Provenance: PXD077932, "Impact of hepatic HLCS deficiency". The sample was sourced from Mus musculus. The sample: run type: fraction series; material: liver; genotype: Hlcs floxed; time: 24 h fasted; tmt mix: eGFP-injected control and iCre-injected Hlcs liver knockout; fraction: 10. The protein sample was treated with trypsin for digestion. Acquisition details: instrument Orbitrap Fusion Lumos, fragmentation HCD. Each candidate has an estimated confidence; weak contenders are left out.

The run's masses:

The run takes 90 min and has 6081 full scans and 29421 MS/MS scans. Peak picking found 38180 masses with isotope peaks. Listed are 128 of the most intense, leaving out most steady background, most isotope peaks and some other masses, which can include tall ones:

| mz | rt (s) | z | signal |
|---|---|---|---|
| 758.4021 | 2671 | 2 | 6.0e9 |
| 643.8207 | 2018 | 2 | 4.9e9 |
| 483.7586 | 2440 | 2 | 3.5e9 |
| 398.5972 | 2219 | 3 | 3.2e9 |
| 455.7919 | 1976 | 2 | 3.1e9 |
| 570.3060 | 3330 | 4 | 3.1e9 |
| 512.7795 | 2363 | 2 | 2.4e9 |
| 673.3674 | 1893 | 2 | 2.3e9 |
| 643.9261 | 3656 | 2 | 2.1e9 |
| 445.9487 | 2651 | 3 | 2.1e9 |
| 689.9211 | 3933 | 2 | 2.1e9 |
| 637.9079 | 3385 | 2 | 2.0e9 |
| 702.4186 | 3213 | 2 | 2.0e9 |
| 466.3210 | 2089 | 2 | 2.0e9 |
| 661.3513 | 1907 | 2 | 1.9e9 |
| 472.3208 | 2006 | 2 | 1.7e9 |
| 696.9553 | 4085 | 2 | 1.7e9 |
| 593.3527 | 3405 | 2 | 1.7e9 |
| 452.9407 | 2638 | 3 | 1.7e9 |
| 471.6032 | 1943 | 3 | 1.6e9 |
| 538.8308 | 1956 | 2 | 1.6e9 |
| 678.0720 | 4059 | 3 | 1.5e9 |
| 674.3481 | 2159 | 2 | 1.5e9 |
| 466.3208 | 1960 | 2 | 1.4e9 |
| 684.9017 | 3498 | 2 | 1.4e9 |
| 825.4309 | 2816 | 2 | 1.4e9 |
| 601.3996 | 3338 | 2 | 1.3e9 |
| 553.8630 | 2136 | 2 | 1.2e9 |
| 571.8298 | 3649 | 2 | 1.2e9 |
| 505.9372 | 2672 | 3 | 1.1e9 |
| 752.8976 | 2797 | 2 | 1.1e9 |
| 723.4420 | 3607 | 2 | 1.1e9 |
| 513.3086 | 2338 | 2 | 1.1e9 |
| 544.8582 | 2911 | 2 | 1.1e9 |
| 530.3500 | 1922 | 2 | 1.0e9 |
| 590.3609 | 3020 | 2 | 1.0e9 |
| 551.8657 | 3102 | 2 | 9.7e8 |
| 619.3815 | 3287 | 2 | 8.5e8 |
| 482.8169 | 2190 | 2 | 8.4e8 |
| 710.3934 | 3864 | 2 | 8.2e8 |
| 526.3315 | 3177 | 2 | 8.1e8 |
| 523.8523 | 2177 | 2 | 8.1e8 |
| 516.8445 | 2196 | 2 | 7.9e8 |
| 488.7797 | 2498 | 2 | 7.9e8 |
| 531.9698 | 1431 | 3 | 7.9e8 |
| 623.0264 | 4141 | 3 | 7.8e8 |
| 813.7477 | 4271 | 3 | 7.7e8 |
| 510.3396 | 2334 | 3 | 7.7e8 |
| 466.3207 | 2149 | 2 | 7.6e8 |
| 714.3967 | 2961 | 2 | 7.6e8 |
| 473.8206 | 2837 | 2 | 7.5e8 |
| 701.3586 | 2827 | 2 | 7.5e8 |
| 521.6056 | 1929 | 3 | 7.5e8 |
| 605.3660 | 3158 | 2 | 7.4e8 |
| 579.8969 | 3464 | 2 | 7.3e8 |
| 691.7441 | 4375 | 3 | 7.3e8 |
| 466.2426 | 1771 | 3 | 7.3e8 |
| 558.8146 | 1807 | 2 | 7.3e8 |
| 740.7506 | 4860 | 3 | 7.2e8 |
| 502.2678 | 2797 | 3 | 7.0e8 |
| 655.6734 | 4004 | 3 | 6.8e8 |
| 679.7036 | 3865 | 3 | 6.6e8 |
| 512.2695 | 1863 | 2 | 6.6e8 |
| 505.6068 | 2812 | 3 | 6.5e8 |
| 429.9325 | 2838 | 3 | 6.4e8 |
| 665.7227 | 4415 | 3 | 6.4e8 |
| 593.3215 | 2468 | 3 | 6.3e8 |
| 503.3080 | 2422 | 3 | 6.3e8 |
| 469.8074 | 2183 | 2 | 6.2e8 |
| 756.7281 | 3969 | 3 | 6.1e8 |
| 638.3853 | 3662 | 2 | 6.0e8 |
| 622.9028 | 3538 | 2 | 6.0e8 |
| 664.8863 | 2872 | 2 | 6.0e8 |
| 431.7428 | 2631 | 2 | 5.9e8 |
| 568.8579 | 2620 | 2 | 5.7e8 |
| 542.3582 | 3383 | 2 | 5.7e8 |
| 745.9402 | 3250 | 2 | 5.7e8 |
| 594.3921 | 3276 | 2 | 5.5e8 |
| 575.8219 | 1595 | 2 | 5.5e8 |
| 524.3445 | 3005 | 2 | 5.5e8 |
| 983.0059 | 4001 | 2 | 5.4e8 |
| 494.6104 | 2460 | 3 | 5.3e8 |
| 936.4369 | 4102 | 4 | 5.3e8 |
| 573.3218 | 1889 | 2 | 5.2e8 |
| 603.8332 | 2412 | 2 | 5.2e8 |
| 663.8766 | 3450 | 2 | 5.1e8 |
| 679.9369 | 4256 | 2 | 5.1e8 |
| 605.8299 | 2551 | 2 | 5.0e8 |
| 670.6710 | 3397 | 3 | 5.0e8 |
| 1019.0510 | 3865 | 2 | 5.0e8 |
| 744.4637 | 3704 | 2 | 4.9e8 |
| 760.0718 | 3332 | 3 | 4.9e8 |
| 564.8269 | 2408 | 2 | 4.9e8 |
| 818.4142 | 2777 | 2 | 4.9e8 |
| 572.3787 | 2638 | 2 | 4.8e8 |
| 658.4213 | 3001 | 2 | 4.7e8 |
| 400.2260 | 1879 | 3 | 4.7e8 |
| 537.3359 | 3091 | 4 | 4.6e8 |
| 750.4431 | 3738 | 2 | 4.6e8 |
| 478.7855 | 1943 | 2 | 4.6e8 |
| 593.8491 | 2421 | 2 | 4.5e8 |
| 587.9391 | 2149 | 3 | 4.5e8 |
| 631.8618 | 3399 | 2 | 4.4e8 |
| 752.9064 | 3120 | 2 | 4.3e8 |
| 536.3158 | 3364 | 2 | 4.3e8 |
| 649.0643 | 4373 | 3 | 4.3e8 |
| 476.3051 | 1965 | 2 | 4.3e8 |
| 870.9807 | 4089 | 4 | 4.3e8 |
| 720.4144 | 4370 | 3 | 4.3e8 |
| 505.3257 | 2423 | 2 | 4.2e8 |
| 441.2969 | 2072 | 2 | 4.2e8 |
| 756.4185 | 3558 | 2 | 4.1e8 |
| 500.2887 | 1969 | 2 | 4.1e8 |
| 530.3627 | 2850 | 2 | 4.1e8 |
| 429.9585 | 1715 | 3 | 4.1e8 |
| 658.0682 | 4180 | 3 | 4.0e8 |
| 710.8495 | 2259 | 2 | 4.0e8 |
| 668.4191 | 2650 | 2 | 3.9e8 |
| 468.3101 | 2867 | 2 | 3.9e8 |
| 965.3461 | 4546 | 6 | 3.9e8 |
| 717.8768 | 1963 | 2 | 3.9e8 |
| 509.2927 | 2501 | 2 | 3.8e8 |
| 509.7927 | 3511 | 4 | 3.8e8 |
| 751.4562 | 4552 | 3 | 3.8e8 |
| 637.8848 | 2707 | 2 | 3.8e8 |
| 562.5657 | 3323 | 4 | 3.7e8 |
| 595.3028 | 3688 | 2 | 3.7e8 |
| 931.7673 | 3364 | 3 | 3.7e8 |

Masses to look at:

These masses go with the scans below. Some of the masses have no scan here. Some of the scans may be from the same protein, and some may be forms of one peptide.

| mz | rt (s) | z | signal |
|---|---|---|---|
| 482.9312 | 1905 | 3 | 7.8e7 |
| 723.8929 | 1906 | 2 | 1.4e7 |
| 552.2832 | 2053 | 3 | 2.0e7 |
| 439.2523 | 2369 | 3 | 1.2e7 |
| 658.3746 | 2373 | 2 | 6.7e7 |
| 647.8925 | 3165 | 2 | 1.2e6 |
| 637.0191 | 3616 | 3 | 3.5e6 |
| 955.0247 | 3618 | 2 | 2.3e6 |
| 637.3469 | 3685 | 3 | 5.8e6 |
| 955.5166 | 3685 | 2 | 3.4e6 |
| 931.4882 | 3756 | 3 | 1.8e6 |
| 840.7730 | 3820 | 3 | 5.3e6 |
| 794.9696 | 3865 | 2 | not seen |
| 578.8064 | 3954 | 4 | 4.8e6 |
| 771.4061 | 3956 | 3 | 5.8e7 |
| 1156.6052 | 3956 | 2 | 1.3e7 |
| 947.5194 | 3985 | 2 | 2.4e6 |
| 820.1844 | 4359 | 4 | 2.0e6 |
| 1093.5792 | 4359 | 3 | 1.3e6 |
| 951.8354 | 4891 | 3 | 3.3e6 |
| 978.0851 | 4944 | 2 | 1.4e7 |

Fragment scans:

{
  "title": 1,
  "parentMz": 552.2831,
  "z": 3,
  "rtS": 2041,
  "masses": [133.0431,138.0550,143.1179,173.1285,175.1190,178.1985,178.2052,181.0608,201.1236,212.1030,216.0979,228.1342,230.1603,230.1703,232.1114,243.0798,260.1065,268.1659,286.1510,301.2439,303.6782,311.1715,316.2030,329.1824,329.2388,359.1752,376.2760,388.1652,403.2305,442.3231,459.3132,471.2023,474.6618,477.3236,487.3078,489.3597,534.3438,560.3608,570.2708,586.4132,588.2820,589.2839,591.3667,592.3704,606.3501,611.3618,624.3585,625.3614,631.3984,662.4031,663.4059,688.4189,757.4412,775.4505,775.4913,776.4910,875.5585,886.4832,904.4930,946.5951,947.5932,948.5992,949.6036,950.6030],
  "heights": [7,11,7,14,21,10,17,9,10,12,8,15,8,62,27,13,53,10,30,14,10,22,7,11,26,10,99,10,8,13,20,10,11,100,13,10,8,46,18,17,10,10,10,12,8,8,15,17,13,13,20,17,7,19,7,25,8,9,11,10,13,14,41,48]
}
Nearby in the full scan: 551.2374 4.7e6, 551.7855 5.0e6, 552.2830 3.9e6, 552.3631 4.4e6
Ion assignments:
477.3236	y2
376.2760	y1
230.1703	cleaved tag
260.1065	b2
560.3608	y3-CH4SO
232.1114	a2
311.1715	int. VQT-H2O
459.3132	y2-H2O
775.4505	y6-CH4SO
570.2708	b5-H2O
688.4189	y5-CH4SO
624.3585	y3
631.3984	y4-CH4SO
329.1824	int. VQT
904.4930	y7-CH4SO
388.1652	int. C(+57.02)VQ
303.6782	y3-H2O++
359.1752	b3
588.2820	b5
216.0979	int. SGA
606.3501	y3-H2O
230.1603	y2-H2O++
133.0431	imm C(cam)
ID: VC(+57.02)VQTVESGAM(+15.99)TK(+229.16) (confident, 99%)

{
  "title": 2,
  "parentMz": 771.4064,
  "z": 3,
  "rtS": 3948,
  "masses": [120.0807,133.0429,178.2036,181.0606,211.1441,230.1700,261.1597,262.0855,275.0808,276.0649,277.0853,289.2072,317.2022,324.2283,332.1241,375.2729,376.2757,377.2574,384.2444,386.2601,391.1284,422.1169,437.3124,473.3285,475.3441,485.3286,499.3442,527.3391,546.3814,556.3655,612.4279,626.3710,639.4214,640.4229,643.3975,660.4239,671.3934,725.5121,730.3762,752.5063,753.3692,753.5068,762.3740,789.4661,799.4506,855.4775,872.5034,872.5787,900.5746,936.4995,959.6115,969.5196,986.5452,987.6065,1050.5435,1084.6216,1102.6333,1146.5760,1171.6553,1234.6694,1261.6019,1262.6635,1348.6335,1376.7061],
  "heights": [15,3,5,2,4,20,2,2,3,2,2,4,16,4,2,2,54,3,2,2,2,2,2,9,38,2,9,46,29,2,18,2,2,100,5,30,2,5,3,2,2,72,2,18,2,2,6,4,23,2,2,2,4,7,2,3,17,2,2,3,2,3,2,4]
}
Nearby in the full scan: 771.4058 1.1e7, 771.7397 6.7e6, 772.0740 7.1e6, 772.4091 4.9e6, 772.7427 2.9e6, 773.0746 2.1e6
Ion assignments:
640.4229	b4
753.5068	b5
376.2757	y1
527.3391	b3
475.3441	y2
660.4239	y4
546.3814	y3
900.5746	b6
230.1700	cleaved tag
789.4661	y5
612.4279	a4
1102.6333	b8
317.2022	b1
120.0807	imm F
499.3442	a3
987.6065	b7
872.5034	y6-CH4SO
725.5121	a5
643.3975	y4-NH3
872.5787	a6
324.2283	int. PLI
986.5452	y7-CH4SO
1376.7061	b10
211.1441	int. PL
289.2072	a1
1234.6694	a9
133.0429	imm C(cam)
275.0808	int. C(+57.02)N
1084.6216	b8-H2O
1262.6635	b9
391.1284	int. NM(+15.99)E
262.0855	int. NM(+15.99)
1146.5760	y8-CH4SO
1348.6335	y10-CH4SO
276.0649	int. DC(+57.02)
386.2601	a2
936.4995	y6
261.1597	int. IF
277.0853	int. M(+15.99)E
422.1169	int. C(+57.02)NM(+15.99)
959.6115	a7
1261.6019	y9-CH4SO
1050.5435	y7
437.3124	int. PLII
ID: (+229.16)-SPLIIFSDC(+57.02)NM(+15.99)ENAVK(+229.16) (confident, 99%)

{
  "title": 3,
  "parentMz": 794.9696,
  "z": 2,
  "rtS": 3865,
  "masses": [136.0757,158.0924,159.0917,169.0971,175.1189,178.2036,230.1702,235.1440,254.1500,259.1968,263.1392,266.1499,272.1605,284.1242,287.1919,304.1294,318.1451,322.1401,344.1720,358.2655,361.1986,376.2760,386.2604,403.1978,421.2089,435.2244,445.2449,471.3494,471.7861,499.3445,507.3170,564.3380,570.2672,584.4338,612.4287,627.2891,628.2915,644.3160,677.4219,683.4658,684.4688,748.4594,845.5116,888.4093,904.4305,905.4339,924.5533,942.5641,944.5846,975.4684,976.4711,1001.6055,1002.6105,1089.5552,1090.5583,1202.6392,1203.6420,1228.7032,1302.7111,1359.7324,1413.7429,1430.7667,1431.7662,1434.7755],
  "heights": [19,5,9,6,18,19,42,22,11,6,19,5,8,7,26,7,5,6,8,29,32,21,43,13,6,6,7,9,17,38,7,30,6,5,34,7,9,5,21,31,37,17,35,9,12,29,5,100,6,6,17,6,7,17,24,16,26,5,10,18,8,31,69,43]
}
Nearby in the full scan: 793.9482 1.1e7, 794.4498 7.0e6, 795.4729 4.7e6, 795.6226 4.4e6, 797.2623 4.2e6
Ion assignments:
942.5641	y7
230.1702	cleaved tag
845.5116	y6
564.3380	y3
358.2655	y1-H2O
235.1440	a2
677.4219	y4
376.2760	y1
136.0757	imm Y
263.1392	b2
471.7861	y7++
748.4594	y5
254.1500	int. ISA-H2O
272.1605	int. ISA
445.2449	b4-H2O
507.3170	y2
266.1499	int. PPA
ID: YVISAIPPALGMK(+229.16) (confident, 99%)

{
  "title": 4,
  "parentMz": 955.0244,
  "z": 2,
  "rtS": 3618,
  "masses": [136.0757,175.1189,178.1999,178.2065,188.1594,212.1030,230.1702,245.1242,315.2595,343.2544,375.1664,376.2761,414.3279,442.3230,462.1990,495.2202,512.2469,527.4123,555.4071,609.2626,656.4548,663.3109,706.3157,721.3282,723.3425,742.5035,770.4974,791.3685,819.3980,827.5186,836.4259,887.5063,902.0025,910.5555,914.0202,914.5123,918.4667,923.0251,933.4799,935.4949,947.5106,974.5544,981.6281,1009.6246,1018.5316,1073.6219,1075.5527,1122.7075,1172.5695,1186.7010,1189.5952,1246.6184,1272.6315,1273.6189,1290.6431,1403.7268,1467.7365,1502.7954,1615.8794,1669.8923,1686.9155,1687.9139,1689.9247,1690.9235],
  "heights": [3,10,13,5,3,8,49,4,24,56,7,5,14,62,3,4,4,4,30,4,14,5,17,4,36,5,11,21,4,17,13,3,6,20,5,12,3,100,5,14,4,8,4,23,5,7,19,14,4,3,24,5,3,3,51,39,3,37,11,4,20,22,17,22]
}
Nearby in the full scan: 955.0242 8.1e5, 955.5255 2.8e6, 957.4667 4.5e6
Ion assignments:
923.0251	precursor-CH4SO++
442.3230	b2
343.2544	b1
1290.6431	y12-CH4SO
230.1702	cleaved tag
1403.7268	y13-CH4SO
1502.7954	y14-CH4SO
723.3425	y6
555.4071	b3
315.2595	a1
1189.5952	y11-CH4SO
1009.6246	b8-CH4SO
910.5555	b7-CH4SO
1075.5527	y10-CH4SO
827.5186	b6
706.3157	y6-NH3
414.3279	a2
1122.7075	b9-CH4SO
656.4548	b4
935.4949	y8
836.4259	y7
770.4974	b5
175.1189	y1
974.5544	b7
1073.6219	b8
375.1664	int. PNY
742.5035	a5
1018.5316	y9-CH4SO
527.4123	a3
609.2626	y5-NH3
245.1242	y2-NH3
495.2202	y4-NH3
819.3980	y7-NH3
512.2469	y4
136.0757	imm Y
1186.7010	b9
918.4667	y8-NH3
1467.7365	y13
462.1990	int. PNYS
ID: (+229.16)-LVITNGM(+15.99)VIPNYSSR (confident, 99%)

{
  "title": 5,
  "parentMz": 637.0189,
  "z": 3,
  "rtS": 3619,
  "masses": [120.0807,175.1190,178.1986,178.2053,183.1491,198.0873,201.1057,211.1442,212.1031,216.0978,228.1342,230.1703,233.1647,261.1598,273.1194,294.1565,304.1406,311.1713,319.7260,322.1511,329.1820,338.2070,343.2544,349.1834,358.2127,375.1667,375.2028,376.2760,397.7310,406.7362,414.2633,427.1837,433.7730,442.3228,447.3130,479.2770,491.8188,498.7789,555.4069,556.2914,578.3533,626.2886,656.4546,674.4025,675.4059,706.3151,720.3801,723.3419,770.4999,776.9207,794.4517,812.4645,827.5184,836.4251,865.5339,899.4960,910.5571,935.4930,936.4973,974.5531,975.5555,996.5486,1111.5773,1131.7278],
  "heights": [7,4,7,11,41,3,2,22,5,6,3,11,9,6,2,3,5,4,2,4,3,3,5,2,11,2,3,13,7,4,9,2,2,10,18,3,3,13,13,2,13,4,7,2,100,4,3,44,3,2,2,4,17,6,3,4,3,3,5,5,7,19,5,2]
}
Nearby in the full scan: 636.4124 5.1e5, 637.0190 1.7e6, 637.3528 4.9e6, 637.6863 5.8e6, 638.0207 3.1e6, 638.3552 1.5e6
The same neutral mass as scan 4, in a different charge state and at about the same time. Recurring here: that scan's b4, b5, b6, b7, y1, y6, y7 and y8.
Ion assignments:
723.3419	y6
827.5184	b6
555.4069	b3
230.1703	cleaved tag
442.3228	b2
656.4546	b4
836.4251	y7
974.5531	b7
343.2544	b1
626.2886	y5
175.1190	y1
311.1713	int. ITN-H2O
706.3151	y6-NH3
935.4930	y8
329.1820	int. ITN
910.5571	b7-CH4SO
770.4999	b5
349.1834	y3
375.1667	int. PNY
273.1194	int. TNG
ID: (+229.16)-LVITNGM(+15.99)VIPNYSSR (confident, 99%)

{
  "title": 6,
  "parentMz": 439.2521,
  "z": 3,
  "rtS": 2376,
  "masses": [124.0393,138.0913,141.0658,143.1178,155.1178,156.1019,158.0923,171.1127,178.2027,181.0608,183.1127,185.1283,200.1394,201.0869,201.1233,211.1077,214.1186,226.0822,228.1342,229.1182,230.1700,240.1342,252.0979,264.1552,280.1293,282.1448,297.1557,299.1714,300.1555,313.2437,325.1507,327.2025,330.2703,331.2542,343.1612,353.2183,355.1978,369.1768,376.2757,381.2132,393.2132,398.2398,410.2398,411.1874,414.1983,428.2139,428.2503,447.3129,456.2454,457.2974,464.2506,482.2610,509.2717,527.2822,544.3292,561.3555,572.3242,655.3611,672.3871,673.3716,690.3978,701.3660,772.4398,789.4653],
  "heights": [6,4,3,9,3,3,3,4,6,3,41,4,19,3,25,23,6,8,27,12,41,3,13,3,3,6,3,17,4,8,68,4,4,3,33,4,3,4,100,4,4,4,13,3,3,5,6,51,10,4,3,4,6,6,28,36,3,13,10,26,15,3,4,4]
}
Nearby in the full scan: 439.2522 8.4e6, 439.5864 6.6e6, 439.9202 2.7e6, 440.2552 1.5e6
Ion assignments:
376.2757	y1
325.1507	b3-H2O
447.3129	y2
230.1700	cleaved tag
561.3555	y3
343.1612	b3
228.1342	int. NL
673.3716	y4-NH3
201.1233	a2
211.1077	b2-H2O
200.1394	int. NL-CO
299.1714	int. NLA
690.3978	y4
229.1182	b2
456.2454	b4
672.3871	y4-H2O
143.1178	int. AV-CO
214.1186	int. VN
428.2503	a4
527.2822	b5
509.2717	b5-H2O
282.1448	int. AVE-H2O
185.1283	int. LA
300.1555	int. AVE
772.4398	y5-NH3
789.4653	y5
171.1127	int. AV
327.2025	int. VNL
398.2398	int. VNLA
414.1983	int. AVEN
ID: EVNLAVENAK(+229.16) (confident, 99%)

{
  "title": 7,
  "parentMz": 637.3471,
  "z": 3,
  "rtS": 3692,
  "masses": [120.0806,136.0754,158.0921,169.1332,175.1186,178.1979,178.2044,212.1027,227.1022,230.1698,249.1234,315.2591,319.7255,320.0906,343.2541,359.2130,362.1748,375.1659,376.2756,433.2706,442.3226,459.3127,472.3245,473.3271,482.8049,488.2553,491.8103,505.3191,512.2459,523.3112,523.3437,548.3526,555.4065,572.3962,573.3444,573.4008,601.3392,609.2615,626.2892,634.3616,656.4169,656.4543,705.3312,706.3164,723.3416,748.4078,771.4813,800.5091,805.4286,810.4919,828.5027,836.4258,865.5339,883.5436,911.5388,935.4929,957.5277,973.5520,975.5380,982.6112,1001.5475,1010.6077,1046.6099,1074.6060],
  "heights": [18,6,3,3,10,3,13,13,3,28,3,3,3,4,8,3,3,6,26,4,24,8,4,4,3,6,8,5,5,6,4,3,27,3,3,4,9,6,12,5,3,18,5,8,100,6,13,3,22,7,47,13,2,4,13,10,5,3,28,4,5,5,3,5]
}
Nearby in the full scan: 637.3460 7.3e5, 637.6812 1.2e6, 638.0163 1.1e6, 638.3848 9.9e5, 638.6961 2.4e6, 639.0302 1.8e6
Relative to scan 5, this peptide measures about 0.98 Da heavier. Recurring here: scan 5's b2, b3, b4, y1, y5, y6, y7 and y8. Shifted by that mass: scan 5's b5 to 771.4813, b6 to 828.5027, b7 to 975.5380.
Ion assignments:
723.3416	y6
828.5027	b6
230.1698	cleaved tag
975.5380	b7
555.4065	b3
442.3226	b2
656.4543	b4
771.4813	b5
911.5388	b7-CH4SO
836.4258	y7
212.1027	int. PN
626.2892	y5
175.1186	y1
935.4929	y8
706.3164	y6-NH3
343.2541	b1
810.4919	b6-H2O
136.0754	imm Y
375.1659	int. PNY
609.2615	y5-NH3
705.3312	y6-H2O
1074.6060	b8
1010.6077	b8-CH4SO
512.2459	y4
957.5277	b7-H2O
320.0906	int. N(+0.98)GM(+15.99)
1046.6099	a8
315.2591	a1
800.5091	a6
362.1748	y6++
158.0921	y1-NH3
ID: (+229.16)-LVITN(+0.98)GM(+15.99)VIPNYSSR (confident, 99%)

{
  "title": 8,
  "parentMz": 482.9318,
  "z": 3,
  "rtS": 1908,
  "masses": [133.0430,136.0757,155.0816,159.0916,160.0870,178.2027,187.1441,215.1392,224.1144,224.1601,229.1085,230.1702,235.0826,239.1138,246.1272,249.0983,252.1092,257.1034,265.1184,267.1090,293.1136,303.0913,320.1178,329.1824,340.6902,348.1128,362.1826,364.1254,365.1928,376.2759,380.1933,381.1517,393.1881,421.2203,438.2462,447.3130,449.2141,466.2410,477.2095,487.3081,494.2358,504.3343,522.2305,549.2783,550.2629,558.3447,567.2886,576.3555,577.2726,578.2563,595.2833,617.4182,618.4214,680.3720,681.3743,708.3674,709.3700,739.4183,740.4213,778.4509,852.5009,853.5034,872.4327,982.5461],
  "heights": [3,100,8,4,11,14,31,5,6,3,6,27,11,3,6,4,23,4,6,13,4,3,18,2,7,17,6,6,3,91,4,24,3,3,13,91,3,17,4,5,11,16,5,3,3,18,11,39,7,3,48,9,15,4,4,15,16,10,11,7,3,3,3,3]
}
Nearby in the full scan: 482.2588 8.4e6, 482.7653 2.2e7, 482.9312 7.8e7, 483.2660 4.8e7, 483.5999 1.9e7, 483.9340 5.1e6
Ion assignments:
136.0757	imm Y
447.3130	y2
376.2759	y1
595.2833	b5
576.3555	y3
187.1441	a2
230.1702	cleaved tag
381.1517	int. NHE
252.1092	int. NH
558.3447	y3-H2O
466.2410	b4
708.3674	b6
438.2462	a4
267.1090	int. HE
494.2358	int. LNHE
567.2886	a5
739.4183	y4
577.2726	b5-H2O
265.1184	int. YE-CO
224.1144	int. NH-CO
362.1826	int. HEI-H2O
215.1392	b2
293.1136	int. YE
249.0983	int. HE-H2O
680.3720	a6
380.1933	int. HEI
578.2563	b5-NH3
449.2141	b4-NH3
239.1138	int. HE-CO
365.1928	int. LNH
852.5009	y5
224.1601	y2++
329.1824	b3
ID: TLNHEIYEAK(+229.16) (confident, 99%)

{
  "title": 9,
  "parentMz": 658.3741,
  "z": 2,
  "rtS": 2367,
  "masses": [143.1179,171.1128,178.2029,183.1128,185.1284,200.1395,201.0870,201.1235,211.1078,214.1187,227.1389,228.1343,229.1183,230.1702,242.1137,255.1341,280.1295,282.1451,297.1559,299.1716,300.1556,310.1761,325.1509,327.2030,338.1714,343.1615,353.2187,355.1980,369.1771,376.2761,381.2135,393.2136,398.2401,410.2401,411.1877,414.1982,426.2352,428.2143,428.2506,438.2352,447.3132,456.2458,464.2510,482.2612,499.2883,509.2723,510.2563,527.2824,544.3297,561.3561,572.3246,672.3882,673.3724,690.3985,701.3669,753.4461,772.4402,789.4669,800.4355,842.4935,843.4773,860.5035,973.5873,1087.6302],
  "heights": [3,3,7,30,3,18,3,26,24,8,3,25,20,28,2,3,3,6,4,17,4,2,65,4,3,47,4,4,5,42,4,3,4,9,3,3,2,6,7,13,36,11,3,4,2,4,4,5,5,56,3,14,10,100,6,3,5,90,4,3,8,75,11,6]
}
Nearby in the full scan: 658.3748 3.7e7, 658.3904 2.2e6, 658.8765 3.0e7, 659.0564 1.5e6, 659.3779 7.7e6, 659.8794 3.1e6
The same neutral mass as scan 6, at another charge and at about the same time. Shared peaks include scan 6's b3, b4, b5, y1, y2, y3, y4 and y5.
Ion assignments:
690.3985	y4
789.4669	y5
860.5035	y6
325.1509	b3-H2O
561.3561	y3
343.1615	b3
376.2761	y1
447.3132	y2
230.1702	cleaved tag
201.1235	a2
228.1343	int. NL
211.1078	b2-H2O
229.1183	b2
200.1395	int. NL-CO
299.1716	int. NLA
672.3882	y4-H2O
438.2352	b4-H2O
973.5873	y7
456.2458	b4
673.3724	y4-NH3
214.1187	int. VN
843.4773	y6-NH3
428.2506	a4
1087.6302	y8
282.1451	int. AVE-H2O
527.2824	b5
772.4402	y5-NH3
300.1556	int. AVE
509.2723	b5-H2O
398.2401	int. VNLA
327.2030	int. VNL
510.2563	b5-NH3
842.4935	y6-H2O
143.1179	int. AV-CO
185.1284	int. LA
414.1982	int. AVEN
171.1128	int. AV
499.2883	a5
ID: EVNLAVENAK(+229.16) (confident, 99%)

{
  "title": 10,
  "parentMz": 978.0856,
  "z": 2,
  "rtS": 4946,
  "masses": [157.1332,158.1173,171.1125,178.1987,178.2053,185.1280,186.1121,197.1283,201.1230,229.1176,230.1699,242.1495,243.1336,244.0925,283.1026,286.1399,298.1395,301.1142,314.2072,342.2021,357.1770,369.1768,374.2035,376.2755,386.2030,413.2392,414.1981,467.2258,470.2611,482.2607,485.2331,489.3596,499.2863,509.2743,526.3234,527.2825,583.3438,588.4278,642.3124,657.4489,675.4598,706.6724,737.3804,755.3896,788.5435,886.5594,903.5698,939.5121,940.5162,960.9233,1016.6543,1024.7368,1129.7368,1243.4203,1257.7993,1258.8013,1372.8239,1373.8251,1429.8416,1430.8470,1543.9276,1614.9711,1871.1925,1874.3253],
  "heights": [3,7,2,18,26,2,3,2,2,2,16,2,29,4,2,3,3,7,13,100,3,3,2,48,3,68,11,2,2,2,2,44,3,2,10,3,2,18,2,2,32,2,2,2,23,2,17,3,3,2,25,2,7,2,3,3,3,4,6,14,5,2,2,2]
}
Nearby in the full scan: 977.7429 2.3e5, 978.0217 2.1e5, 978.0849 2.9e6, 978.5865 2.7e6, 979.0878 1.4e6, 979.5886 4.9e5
Ion assignments: none made
ID: no confident match

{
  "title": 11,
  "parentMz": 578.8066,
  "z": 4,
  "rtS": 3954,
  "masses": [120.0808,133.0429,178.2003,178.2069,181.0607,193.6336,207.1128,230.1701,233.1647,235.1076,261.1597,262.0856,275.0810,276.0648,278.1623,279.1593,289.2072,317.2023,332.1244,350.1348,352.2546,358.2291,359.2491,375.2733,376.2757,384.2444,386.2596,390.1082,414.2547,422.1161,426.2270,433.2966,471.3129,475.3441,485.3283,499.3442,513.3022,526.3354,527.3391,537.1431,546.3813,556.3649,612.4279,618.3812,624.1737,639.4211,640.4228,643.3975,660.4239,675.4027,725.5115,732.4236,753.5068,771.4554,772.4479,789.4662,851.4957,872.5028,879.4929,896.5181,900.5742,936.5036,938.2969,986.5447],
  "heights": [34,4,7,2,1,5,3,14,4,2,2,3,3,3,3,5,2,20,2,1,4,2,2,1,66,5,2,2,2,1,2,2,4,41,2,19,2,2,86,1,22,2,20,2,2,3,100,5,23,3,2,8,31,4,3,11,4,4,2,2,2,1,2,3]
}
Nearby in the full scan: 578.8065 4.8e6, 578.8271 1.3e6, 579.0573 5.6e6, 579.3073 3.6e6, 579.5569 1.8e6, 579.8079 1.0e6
The same neutral mass as scan 2, at another charge and at about the same time. The peaks in common include that scan's b5, b6, y1, y2, y3, y4, y5 and y6.
Ion assignments:
640.4228	b4
527.3391	b3
376.2757	y1
475.3441	y2
120.0808	imm F
753.5068	b5
660.4239	y4
546.3813	y3
317.2023	b1
612.4279	a4
499.3442	a3
230.1701	cleaved tag
789.4662	y5
643.3975	y4-NH3
771.4554	y5-H2O
233.1647	int. IF-CO
872.5028	y6-CH4SO
133.0429	imm C(cam)
262.0856	int. NM(+15.99)
275.0810	int. C(+57.02)N
276.0648	int. DC(+57.02)
986.5447	y7-CH4SO
207.1128	int. FS-CO
414.2547	b2
725.5115	a5
289.2072	a1
332.1244	int. FSD-H2O
235.1076	int. FS
900.5742	b6
261.1597	int. IF
390.1082	int. DC(+57.02)N
386.2596	a2
359.2491	y1-NH3
936.5036	y6
350.1348	int. FSD
422.1161	int. C(+57.02)NM(+15.99)
537.1431	int. DC(+57.02)NM(+15.99)
ID: (+229.16)-SPLIIFSDC(+57.02)NM(+15.99)ENAVK(+229.16) (confident, 99%)

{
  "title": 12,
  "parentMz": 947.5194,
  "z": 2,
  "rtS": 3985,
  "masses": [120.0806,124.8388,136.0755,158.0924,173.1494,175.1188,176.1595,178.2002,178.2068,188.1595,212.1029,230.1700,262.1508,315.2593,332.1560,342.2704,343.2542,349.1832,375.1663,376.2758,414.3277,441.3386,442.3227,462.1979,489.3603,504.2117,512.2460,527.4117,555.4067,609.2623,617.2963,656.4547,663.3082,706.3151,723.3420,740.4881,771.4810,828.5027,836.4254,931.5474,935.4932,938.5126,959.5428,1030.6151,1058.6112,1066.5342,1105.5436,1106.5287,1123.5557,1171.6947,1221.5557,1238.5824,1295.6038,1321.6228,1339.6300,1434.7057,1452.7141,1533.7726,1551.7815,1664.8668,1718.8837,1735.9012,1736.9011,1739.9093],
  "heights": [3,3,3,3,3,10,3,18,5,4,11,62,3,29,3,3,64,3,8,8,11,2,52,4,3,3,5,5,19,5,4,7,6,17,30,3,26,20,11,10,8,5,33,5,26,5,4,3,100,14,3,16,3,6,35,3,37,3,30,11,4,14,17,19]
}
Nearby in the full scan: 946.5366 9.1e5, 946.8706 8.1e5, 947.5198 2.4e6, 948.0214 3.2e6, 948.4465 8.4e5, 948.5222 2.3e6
Compared with scan 7, the neutral mass is about 16.00 Da lighter. The peaks in common include that scan's b4, b5, b6, y1, y4, y6, y7 and y8. Shifted by that mass: that scan's b7 to 959.5428, b8 to 1058.6112.
Ion assignments:
1123.5557	y10
343.2542	b1
230.1700	cleaved tag
442.3227	b2
1452.7141	y13
1339.6300	y12
959.5428	b7
723.3420	y6
1551.7815	y14
315.2593	a1
1058.6112	b8
771.4810	b5
828.5027	b6
555.4067	b3
706.3151	y6-NH3
1238.5824	y11
1171.6947	b9
414.3277	a2
212.1029	int. PN
836.4254	y7
175.1188	y1
931.5474	a7
935.4932	y8
375.1663	int. PNY
656.4547	b4
1321.6228	y12-H2O
609.2623	y5-NH3
938.5126	precursor-H2O++
512.2460	y4
1066.5342	y9
527.4117	a3
1030.6151	a8
1105.5436	y10-H2O
462.1979	int. PNYS
136.0755	imm Y
262.1508	y2
1434.7057	y13-H2O
332.1560	y3-NH3
158.0924	y1-NH3
1221.5557	y11-NH3
1533.7726	y14-H2O
349.1832	y3
1106.5287	y10-NH3
ID: (+229.16)-LVITN(+0.98)GMVIPNYSSR (confident, 99%)

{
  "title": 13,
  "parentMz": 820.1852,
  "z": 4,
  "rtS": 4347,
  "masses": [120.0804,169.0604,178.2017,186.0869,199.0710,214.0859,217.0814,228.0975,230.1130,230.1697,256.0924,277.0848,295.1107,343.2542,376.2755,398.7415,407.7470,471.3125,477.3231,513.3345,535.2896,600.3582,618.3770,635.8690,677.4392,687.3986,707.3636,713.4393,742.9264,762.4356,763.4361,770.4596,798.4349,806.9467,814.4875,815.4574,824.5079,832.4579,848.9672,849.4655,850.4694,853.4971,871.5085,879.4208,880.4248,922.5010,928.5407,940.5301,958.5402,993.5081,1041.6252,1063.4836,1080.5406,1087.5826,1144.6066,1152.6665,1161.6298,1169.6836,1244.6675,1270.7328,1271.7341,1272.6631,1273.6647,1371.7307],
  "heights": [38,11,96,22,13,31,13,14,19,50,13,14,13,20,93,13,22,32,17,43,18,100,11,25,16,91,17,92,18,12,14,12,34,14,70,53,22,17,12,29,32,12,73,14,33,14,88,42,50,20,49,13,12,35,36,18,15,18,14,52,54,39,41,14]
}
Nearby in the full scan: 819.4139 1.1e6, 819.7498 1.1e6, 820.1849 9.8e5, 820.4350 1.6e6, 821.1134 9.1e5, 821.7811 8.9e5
Ion assignments:
600.3582	b3
376.2755	y1
713.4393	b4
687.3986	y4
928.5407	y6
871.5085	b6
814.4875	b5
1271.7341	y9 iso1
815.4574	y5
1270.7328	y9
958.5402	b7
230.1697	cleaved tag
1041.6252	y7
513.3345	y2
940.5301	b7-H2O
1273.6647	b10 iso1
1272.6631	b10
120.0804	imm F
1144.6066	b9
1087.5826	b8
798.4349	y5-NH3
471.3125	b2
635.8690	y9++
186.0869	int. GQ
343.2542	b1
230.1130	int. TQ
1152.6665	y8-NH3
1169.6836	y8
806.9467	y12++
277.0848	int. M(+15.99)E
1371.7307	b11
1244.6675	a10
217.0814	int. SE
199.0710	int. SE-H2O
295.1107	int. FM(+15.99)
853.4971	b6-H2O
ID: (+229.16)-LQELTGSEGQVFM(+15.99)ENVTQLLQSSHK(+229.16) (confident, 99%)

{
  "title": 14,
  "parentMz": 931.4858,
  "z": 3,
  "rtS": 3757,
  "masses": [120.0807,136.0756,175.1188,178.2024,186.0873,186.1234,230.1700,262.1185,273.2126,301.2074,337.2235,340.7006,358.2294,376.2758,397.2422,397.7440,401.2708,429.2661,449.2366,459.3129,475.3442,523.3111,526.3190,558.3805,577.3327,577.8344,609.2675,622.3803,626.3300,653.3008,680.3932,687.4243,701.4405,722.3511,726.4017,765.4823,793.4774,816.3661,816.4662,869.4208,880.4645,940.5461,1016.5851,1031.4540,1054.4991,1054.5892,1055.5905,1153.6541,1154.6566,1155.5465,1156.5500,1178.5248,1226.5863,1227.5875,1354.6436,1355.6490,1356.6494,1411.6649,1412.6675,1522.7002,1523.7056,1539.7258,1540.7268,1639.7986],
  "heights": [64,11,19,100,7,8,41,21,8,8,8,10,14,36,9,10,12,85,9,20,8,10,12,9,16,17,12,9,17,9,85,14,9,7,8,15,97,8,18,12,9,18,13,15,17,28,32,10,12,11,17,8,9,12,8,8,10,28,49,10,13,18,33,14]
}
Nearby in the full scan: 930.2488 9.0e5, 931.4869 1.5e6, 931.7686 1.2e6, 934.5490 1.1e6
Ion assignments:
793.4774	b7
680.3932	b6
429.2661	b3
120.0807	imm F
1412.6675	y13 iso1
230.1700	cleaved tag
1540.7268	y14 iso1
1055.5905	b9 iso1
1411.6649	y13
1054.5892	b9
262.1185	int. FN
175.1188	y1
940.5461	b8
1539.7258	y14
1156.5500	y9 iso1
626.3300	int. PPGLFN
1054.4991	y8
765.4823	a7
358.2294	b2
1523.7056	y14-NH3 iso1
1154.6566	b10 iso1
401.2708	a3
609.2675	y4
1227.5875	y10 iso1
526.3190	b4
869.4208	y6
1155.5465	y9
1153.6541	b10
1522.7002	y14-NH3
1356.6494	y12 iso2
1226.5863	y10
449.2366	y3
1355.6490	y12 iso1
273.2126	a1
1354.6436	y12
301.2074	b1
722.3511	y5
186.0873	int. QG
ID: (+229.16)-AGAPPGLFNVVQGGAATGQFLC(+57.02)HHR as its M+1 isotope (confident, 99%)

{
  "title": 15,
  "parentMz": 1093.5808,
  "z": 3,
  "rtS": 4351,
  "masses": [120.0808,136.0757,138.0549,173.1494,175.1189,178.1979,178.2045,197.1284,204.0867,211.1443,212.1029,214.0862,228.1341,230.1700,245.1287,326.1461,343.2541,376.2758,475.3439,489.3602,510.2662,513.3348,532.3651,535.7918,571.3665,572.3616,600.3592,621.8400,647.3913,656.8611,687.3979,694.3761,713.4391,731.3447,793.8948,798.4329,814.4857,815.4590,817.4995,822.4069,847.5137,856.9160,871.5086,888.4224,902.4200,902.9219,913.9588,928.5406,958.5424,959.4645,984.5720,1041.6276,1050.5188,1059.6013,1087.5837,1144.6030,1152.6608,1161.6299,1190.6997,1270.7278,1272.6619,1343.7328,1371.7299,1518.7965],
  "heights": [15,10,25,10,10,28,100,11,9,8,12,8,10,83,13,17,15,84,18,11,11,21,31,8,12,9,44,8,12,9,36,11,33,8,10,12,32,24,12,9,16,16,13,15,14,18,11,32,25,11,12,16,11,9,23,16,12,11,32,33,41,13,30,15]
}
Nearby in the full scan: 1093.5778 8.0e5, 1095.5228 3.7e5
Ion assignments:
376.2758	y1
230.1700	cleaved tag
600.3592	b3
1272.6619	b10
687.3979	y4
713.4391	b4
1270.7278	y9
928.5406	y6
814.4857	b5
1371.7299	b11
958.5424	b7
815.4590	y5
1087.5837	b8
513.3348	y2
1041.6276	y7
1144.6030	b9
120.0808	imm F
343.2541	b1
1518.7965	b12
871.5086	b6
1343.7328	a11
798.4329	y5-NH3
1152.6608	y8-NH3
228.1341	int. QV
572.3616	a3
ID: (+229.16)-LQELTGSEGQVFM(+15.99)ENVTQLLQSSHK(+229.16) as its M+1 isotope (confident, 98%)

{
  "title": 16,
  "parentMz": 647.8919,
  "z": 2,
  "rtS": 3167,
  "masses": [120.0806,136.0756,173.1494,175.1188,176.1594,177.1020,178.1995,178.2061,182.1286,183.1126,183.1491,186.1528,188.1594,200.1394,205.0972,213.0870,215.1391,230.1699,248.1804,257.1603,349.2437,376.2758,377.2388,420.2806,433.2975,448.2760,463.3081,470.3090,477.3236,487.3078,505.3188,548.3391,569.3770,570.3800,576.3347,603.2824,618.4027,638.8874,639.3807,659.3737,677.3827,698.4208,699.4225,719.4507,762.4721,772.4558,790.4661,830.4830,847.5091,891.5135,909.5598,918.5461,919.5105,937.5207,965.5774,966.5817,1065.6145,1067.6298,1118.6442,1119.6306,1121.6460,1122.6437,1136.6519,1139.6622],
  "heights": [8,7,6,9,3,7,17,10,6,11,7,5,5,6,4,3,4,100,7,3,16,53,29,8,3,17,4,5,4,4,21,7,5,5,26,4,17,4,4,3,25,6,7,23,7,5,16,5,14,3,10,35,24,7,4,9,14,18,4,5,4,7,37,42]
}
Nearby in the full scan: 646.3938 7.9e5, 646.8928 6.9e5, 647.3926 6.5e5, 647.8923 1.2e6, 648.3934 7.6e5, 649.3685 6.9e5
Ion assignments:
230.1699	cleaved tag
376.2758	y1
918.5461	y6
377.2388	b1
576.3347	b3
677.3827	b4
919.5105	b6
719.4507	y4
505.3188	y2
618.4027	y3
448.2760	b2
790.4661	b5
349.2437	a1
847.5091	y5
120.0806	imm F
420.2806	a2
762.4721	a5
548.3391	a3
830.4830	y5-NH3
772.4558	b5-H2O
639.3807	precursor-NH3++
638.8874	precursor-H2O++
215.1391	int. TL
487.3078	y2-H2O
891.5135	a6
659.3737	b4-H2O
ID: (+229.16)-FAQTLEK(+229.16) (confident, 99%)

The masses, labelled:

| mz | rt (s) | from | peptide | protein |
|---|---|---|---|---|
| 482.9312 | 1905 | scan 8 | TLNHEIYEAK(+229.16) | Maob |
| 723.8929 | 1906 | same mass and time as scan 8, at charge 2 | TLNHEIYEAK(+229.16) | Maob |
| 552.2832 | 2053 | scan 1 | VC(+57.02)VQTVESGAM(+15.99)TK(+229.16) | Idh2 |
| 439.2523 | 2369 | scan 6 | EVNLAVENAK(+229.16) | Aldh9a1 |
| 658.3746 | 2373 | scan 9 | EVNLAVENAK(+229.16) | Aldh9a1 |
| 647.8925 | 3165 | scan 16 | (+229.16)-FAQTLEK(+229.16) | Idh2 |
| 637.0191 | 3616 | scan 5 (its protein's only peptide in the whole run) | (+229.16)-LVITNGM(+15.99)VIPNYSSR | Uroc1 (rests on one peptide) |
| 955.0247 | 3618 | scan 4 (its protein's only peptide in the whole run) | (+229.16)-LVITNGM(+15.99)VIPNYSSR | Uroc1 (rests on one peptide) |
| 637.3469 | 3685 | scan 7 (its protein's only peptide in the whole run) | (+229.16)-LVITN(+0.98)GM(+15.99)VIPNYSSR | Uroc1 (rests on one peptide) |
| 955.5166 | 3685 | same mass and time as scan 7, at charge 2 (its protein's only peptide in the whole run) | (+229.16)-LVITN(+0.98)GM(+15.99)VIPNYSSR | Uroc1 (rests on one peptide) |
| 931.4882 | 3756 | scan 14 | (+229.16)-AGAPPGLFNVVQGGAATGQFLC(+57.02)HHR as its M+1 isotope | Aldh9a1 |
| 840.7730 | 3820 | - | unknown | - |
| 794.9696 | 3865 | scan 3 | YVISAIPPALGMK(+229.16) | Maob |
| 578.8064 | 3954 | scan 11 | (+229.16)-SPLIIFSDC(+57.02)NM(+15.99)ENAVK(+229.16) | Aldh9a1 |
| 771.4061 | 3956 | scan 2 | (+229.16)-SPLIIFSDC(+57.02)NM(+15.99)ENAVK(+229.16) | Aldh9a1 |
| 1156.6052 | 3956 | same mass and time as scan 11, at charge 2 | (+229.16)-SPLIIFSDC(+57.02)NM(+15.99)ENAVK(+229.16) | Aldh9a1 |
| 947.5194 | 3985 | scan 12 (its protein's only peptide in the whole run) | (+229.16)-LVITN(+0.98)GMVIPNYSSR | Uroc1 (rests on one peptide) |
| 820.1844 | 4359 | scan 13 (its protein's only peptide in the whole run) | (+229.16)-LQELTGSEGQVFM(+15.99)ENVTQLLQSSHK(+229.16) | Ciapin1 (rests on one peptide) |
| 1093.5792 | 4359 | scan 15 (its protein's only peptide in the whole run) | (+229.16)-LQELTGSEGQVFM(+15.99)ENVTQLLQSSHK(+229.16) as its M+1 isotope | Ciapin1 (rests on one peptide) |
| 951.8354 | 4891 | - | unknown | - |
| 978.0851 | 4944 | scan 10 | unknown | - |

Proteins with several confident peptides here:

- Scans 1 and 16: 2 peptides of Isocitrate dehydrogenase [NADP], mitochondrial (Idh2, P54071). These scans cover residues 394-413 of its 452 residues.
- Scans 2, 6, 9, 11 and 14: 3 peptides of 4-trimethylaminobutyraldehyde dehydrogenase (Aldh9a1, Q9JLJ2). These scans cover residues 50-59, 199-223 and 259-274 of its 494 residues.
- Scans 3 and 8: 2 peptides of Amine oxidase [flavin-containing] B (Maob, Q8BW75). These scans cover residues 249-271 of its 520 residues.